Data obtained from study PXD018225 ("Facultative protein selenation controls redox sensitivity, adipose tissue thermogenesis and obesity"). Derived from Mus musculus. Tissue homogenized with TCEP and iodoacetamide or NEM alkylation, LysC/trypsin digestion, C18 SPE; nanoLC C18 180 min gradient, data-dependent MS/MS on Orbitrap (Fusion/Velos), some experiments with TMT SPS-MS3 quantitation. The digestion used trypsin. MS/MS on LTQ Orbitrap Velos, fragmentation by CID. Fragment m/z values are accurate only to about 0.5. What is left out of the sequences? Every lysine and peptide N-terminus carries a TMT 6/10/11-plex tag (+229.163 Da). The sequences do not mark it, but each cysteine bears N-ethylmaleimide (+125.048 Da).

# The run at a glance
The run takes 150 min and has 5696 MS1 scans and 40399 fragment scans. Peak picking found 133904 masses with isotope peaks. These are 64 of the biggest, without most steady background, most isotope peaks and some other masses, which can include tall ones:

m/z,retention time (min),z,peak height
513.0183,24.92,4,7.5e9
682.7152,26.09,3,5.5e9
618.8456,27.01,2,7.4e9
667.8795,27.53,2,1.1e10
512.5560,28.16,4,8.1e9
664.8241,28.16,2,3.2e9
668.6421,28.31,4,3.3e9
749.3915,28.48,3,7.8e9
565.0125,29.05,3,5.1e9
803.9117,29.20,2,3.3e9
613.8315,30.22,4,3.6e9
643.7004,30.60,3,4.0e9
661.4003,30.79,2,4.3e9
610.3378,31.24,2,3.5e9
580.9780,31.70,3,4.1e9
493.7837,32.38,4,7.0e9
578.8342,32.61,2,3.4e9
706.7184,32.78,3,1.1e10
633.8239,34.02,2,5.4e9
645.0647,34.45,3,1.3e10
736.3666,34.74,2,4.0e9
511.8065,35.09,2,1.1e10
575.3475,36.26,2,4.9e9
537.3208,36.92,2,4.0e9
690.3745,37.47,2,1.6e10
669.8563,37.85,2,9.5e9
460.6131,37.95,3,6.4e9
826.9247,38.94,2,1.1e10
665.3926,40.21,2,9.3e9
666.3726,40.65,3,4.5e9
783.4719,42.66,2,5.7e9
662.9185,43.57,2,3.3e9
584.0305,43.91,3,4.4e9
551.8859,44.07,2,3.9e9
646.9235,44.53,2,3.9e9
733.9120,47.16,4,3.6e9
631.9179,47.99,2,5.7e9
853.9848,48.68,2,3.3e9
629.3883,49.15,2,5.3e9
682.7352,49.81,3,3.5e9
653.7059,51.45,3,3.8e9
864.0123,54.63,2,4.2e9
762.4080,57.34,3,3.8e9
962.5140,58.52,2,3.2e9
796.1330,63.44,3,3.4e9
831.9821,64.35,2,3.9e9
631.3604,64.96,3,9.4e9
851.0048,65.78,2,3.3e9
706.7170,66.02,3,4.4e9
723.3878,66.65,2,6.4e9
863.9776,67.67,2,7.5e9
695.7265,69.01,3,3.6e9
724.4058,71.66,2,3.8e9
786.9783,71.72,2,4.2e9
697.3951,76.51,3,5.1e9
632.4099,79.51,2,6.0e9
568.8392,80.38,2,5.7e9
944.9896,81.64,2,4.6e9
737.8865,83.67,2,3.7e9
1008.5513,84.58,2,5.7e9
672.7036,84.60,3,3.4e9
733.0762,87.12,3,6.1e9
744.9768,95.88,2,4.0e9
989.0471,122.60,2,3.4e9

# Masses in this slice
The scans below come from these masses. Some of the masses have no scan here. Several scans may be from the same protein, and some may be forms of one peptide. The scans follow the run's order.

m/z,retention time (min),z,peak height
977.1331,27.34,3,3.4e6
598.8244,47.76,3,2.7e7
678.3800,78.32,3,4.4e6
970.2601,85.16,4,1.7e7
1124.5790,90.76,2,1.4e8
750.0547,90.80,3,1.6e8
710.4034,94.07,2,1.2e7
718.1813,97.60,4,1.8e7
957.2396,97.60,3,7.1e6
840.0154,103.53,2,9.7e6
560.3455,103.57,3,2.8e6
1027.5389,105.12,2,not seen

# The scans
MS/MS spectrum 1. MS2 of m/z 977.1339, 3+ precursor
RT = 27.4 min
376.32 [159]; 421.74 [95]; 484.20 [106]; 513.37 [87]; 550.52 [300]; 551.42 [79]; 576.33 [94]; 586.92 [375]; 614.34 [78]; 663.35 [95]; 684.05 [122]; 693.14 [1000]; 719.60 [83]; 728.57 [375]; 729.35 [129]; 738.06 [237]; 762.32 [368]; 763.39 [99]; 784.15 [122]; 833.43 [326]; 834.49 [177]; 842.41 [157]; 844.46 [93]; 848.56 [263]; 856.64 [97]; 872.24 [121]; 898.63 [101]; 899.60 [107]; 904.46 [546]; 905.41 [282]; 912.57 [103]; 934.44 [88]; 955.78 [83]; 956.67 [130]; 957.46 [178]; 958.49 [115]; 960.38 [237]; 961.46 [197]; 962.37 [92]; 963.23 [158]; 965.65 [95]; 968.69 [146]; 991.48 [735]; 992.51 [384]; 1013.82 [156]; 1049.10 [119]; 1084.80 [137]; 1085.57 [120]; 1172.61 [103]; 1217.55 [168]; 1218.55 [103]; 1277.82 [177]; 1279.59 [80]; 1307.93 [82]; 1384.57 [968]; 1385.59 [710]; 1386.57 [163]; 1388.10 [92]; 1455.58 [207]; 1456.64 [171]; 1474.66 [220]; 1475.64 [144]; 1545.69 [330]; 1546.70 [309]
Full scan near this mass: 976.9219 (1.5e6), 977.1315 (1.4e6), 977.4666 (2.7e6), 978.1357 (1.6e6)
Candidates, best first:
1) SMQSVAASPEQEAPDSQDCTHK - confident, 99%
Ions assigned: {"y1": 376.32, "y4++": 421.74, "y2": 513.37, "b3": 576.33, "y7++": 586.92, "y3": 614.34, "b4": 663.35, "y10++ or b12-H2O++": 728.57, "b12++": 738.06, "b5": 762.32, "b5 iso1": 763.39, "b6": 833.43, "b6 iso1": 834.49, "y4": 842.41, "b7": 904.46, "b7 iso1": 905.41, "y5": 957.46, "y5 iso1": 958.49, "b8": 991.48, "b8 iso1": 992.51, "y15++": 1013.82, "y16++": 1049.10, "y17++": 1084.80, "y7": 1172.61, "b10": 1217.55, "b10 iso1": 1218.55, "b21++": 1277.82, "y9": 1384.57, "y9 iso1": 1385.59, "y10": 1455.58, "y10 iso1": 1456.64, "b12": 1474.66, "b12 iso1": 1475.64, "b13": 1545.69, "b13 iso1": 1546.70}

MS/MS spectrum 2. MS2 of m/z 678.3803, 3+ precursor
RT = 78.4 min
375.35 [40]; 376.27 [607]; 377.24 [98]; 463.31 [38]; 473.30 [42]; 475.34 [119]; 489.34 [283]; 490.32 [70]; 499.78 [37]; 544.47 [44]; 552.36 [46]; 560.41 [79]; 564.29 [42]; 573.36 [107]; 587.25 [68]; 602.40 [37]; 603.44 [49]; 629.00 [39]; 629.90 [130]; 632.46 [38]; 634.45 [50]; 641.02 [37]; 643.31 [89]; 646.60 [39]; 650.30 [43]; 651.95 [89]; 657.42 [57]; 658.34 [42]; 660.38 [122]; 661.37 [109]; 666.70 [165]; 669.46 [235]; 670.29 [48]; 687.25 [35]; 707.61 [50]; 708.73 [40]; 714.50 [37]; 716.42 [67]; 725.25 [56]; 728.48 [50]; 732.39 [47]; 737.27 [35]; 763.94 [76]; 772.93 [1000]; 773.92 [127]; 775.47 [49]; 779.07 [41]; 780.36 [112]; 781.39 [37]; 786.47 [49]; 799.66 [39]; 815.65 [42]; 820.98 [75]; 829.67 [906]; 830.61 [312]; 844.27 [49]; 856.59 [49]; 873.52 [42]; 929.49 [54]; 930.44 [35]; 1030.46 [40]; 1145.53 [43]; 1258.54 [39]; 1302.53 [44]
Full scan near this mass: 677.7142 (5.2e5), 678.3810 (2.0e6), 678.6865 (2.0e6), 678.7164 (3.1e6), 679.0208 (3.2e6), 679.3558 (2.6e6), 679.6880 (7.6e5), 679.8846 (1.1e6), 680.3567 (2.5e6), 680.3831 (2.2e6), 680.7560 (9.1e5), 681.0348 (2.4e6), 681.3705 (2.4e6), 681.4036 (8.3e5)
Candidates, best first:
1) NEAELTEELTNAIK - confident, 99%
Ions assigned: {"y1": 376.27, "y1 iso1": 377.24, "b2": 473.30, "y2": 489.34, "y2 iso1": 490.32, "b3": 544.47, "y3": 560.41, "b8++": 573.36, "b9++": 629.90, "y4-NH3": 657.42, "b12++": 772.93, "y5": 775.47, "b5": 786.47, "b13++": 829.67, "b8": 1145.53, "b9": 1258.54}

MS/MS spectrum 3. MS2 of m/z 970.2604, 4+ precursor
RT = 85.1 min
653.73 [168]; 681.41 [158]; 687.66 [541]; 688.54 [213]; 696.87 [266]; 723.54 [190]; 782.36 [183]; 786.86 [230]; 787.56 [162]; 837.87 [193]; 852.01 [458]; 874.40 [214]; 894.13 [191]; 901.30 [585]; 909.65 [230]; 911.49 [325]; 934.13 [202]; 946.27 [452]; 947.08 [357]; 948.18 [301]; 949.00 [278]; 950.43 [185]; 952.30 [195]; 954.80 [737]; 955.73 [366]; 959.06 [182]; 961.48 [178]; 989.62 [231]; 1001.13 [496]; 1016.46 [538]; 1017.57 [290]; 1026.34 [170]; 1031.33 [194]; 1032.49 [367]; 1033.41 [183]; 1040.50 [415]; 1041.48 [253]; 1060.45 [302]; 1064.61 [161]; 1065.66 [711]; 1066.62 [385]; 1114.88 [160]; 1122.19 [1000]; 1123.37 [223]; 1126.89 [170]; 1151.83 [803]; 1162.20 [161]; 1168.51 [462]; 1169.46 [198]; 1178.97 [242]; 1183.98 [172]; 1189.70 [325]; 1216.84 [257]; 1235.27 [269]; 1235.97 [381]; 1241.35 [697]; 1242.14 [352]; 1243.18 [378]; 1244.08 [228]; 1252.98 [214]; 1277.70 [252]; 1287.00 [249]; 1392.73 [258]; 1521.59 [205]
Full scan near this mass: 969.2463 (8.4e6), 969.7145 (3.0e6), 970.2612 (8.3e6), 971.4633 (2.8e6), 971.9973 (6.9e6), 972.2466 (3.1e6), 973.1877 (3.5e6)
Candidates, best first:
1) TVQETIDKAQEVEAELLESHQEETQQLHR picked at isotope +1 - fairly confident, 95%
Ions assigned: {"y5": 681.41, "b8++": 687.66, "y11++": 696.87, "y6": 782.36, "b10++": 786.86, "y14++": 874.40, "b6 or b12++": 901.30, "y7": 911.49, "y22+++": 954.80, "b22+++": 989.62, "b14++": 1001.13, "b7": 1016.46, "b7 iso1": 1017.57, "y8": 1040.50, "y8 iso1": 1041.48, "b15++": 1065.66, "b16++": 1122.19, "b26+++": 1151.83, "y9": 1168.51, "y9 iso1": 1169.46, "b17++": 1178.97, "b18++": 1243.18, "y21++": 1252.98, "b19-H2O++": 1277.70, "b19++": 1287.00, "y11": 1392.73, "y12": 1521.59}

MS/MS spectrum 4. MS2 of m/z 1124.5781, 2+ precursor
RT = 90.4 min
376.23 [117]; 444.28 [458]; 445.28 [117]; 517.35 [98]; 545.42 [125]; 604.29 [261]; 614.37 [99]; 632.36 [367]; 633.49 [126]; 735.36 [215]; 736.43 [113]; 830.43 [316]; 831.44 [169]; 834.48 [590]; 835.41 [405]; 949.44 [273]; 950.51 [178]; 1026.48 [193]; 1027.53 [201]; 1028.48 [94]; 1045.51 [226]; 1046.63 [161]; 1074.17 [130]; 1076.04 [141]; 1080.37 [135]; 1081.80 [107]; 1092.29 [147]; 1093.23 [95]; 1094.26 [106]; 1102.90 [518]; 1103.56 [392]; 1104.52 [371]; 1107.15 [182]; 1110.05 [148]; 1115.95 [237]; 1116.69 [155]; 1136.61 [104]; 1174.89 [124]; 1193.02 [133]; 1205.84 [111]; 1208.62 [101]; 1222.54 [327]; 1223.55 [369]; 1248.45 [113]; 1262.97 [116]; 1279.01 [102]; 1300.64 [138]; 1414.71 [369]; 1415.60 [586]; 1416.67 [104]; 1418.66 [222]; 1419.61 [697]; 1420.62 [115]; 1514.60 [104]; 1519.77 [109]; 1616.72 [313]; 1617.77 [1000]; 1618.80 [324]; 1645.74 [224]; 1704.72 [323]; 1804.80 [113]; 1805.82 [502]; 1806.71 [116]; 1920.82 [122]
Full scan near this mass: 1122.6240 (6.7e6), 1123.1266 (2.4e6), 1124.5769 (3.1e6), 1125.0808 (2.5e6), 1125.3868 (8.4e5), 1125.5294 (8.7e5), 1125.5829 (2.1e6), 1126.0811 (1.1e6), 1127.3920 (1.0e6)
Candidates, best first:
1) VDTSPTPVSWDVMCK - confident, 99%
Ions assigned: {"y1": 376.23, "b2": 444.28, "b2 iso1": 445.28, "a3": 517.35, "b3": 545.42, "y2": 604.29, "b4-H2O": 614.37, "b4": 632.36, "b4 iso1": 633.49, "y3": 735.36, "y3 iso1": 736.43, "b6": 830.43, "b6 iso1": 831.44, "y4": 834.48, "y4 iso1": 835.41, "y5": 949.44, "y5 iso1": 950.51, "b8": 1026.48, "y7": 1222.54, "b11": 1414.71, "y9": 1418.66, "y10": 1519.77, "y11": 1616.72, "y13": 1804.80}

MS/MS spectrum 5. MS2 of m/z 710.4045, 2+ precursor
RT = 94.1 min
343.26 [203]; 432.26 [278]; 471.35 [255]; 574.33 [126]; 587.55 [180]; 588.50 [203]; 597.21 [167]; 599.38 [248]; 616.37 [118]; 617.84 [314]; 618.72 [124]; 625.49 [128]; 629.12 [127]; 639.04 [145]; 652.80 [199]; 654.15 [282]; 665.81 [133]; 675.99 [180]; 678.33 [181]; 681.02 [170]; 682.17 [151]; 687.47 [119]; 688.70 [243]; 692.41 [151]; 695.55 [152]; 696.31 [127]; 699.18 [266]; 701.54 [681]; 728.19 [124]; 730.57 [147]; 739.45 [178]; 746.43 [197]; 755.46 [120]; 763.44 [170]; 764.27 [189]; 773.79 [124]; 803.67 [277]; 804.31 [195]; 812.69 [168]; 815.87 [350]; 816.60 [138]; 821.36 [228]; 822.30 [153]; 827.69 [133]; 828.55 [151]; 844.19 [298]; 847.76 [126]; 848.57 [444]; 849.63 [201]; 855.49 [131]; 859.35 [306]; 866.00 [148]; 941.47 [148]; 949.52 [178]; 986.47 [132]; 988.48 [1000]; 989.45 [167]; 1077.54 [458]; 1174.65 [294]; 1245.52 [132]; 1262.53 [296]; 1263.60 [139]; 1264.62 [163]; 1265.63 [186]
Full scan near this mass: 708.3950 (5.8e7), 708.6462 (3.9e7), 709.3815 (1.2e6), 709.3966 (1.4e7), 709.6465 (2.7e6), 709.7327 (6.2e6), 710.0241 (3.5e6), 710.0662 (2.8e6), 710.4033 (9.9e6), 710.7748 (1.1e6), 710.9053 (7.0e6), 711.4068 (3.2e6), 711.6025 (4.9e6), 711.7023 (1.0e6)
Candidates, best first:
1) LQQFLEWAR - confident, 99%
Ions assigned: {"b1": 343.26, "y3": 432.26, "b2": 471.35, "b3": 599.38, "p-H2O++": 701.54, "b4": 746.43, "y6": 821.36, "y6 iso1": 822.30, "b5": 859.35, "y7": 949.52, "b6": 988.48, "b6 iso1": 989.45, "y8": 1077.54, "b7": 1174.65}

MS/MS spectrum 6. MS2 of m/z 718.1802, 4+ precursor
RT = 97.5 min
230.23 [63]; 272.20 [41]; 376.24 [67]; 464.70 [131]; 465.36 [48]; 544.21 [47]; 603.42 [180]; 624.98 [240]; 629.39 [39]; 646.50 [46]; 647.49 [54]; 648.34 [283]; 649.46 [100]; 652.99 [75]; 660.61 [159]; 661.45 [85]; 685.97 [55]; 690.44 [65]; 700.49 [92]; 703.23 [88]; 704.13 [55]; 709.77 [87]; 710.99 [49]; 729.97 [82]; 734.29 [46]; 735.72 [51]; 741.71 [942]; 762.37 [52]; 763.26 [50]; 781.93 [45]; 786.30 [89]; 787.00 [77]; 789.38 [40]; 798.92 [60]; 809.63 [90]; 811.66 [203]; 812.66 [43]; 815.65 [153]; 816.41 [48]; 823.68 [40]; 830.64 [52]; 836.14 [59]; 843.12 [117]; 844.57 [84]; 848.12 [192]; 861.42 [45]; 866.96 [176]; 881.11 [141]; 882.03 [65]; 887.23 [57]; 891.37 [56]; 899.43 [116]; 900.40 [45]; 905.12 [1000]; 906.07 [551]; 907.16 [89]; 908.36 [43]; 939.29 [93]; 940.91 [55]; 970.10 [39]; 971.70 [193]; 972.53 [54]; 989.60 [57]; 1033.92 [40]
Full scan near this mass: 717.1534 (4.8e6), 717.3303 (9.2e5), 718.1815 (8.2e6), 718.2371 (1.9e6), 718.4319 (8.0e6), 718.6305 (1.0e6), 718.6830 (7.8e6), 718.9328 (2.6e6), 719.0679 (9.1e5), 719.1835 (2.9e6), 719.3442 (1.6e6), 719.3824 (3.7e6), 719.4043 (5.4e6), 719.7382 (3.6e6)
Candidates, best first:
1) VFGDNEKPLLIQELWKPR - confident, 99%
Ions assigned: {"y2": 272.20, "b7++": 624.98, "y3": 629.39, "b4": 648.34, "b4 iso1": 649.46, "y12+++": 660.61, "b9++": 729.97, "y14+++": 741.71, "b5": 762.37, "b10++": 786.30, "y11++": 811.66, "y4": 815.65, "b11++": 843.12, "y17+++": 848.12, "b16+++": 866.96, "b6": 891.37, "b17+++": 899.43, "b13++": 971.70}

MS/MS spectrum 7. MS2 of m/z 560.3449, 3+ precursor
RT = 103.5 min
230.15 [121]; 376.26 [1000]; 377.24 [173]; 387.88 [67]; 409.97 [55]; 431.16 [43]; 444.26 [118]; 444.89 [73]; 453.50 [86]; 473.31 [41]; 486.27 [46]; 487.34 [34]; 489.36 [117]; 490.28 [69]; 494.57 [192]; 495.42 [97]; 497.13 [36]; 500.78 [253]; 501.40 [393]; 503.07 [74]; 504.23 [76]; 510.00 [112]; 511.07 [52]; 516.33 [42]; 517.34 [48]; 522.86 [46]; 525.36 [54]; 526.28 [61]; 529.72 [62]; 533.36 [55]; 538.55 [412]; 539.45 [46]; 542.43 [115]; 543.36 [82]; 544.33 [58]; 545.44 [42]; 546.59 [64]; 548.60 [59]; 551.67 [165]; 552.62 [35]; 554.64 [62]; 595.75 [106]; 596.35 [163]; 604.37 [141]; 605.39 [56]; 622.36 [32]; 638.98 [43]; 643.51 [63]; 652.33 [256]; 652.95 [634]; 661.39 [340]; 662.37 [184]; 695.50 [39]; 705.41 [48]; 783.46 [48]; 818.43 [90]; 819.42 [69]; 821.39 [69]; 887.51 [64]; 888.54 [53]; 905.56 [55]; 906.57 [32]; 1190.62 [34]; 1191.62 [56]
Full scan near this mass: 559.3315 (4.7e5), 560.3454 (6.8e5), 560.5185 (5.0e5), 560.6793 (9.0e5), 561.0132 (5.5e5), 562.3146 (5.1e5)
Candidates, best first:
1) TFLNISLGDIK - confident, 99%
Ions assigned: {"y1": 376.26, "y1 iso1": 377.24, "y5++": 387.88, "y6++": 431.16, "b6-H2O++": 444.26, "b6++": 453.50, "y2": 489.36, "b7-H2O++": 500.78, "b7++": 510.00, "b8++": 538.55, "b9++": 595.75, "y3": 604.37, "y3 iso1": 605.39, "b10++": 652.33, "y4": 661.39, "y4 iso1": 662.37, "b4": 705.41, "b5": 818.43, "b6-H2O": 887.51, "b6": 905.56, "b6 iso1": 906.57, "b9": 1190.62}

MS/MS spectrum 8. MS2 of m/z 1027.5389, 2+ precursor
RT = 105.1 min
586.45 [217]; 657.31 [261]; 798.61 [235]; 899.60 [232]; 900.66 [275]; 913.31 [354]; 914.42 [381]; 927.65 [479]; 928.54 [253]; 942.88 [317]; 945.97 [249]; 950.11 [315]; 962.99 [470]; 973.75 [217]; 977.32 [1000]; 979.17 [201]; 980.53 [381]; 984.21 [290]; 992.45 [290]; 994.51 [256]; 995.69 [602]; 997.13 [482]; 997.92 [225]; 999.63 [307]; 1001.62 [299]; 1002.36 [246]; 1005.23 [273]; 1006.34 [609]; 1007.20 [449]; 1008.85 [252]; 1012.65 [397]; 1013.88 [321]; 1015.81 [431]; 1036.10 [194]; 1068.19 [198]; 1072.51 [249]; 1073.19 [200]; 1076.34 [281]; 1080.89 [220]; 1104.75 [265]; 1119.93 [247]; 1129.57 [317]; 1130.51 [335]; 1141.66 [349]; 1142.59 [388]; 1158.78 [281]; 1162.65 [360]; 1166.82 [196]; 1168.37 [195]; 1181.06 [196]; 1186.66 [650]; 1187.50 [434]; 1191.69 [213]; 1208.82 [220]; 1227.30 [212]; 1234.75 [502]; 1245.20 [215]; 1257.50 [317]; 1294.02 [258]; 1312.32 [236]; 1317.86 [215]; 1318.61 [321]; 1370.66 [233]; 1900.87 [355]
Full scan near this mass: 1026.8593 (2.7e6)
Candidates, best first:
1) ELNVIEVDYFEEAVR - fairly confident, 90%
Ions assigned: {"b3": 586.45, "a4": 657.31, "b5": 798.61, "a6": 899.60, "y7": 913.31, "b6": 927.65, "b6 iso1": 928.54, "b8": 1141.66}

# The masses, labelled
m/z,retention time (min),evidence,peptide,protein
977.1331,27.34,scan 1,SMQSVAASPEQEAPDSQDCTHK,Golga4
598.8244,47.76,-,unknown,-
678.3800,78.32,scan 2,NEAELTEELTNAIK,Gvin1
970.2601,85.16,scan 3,TVQETIDKAQEVEAELLESHQEETQQLHR picked at isotope +1,Golga4
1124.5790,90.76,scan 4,VDTSPTPVSWDVMCK,Ndufb8
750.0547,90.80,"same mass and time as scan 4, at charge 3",VDTSPTPVSWDVMCK,Ndufb8
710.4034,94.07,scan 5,LQQFLEWAR,Radil
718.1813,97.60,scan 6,VFGDNEKPLLIQELWKPR,Radil
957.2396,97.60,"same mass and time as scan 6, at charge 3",VFGDNEKPLLIQELWKPR,Radil
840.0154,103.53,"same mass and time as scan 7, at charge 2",TFLNISLGDIK,Gvin1
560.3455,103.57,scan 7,TFLNISLGDIK,Gvin1
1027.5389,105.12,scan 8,ELNVIEVDYFEEAVR,Acot4

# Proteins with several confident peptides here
- Scans 1 and 3: 2 peptides of Golgin subfamily A member 4 (Golga4, Q91VW5). These scans cover residues 1726-1747 and 2026-2054 of its 2238 residues.
- Scans 2 and 7: 2 peptides of Interferon-induced very large GTPase 1 (Gvin1, Q80SU7). These scans cover residues 1205-1218 and 2182-2192 of its 2427 residues.
- Scans 5 and 6: 2 peptides of Ras-associating and dilute domain-containing protein (Radil, Q69Z89). These scans cover residues 162-179 and 702-710 of its 1099 residues.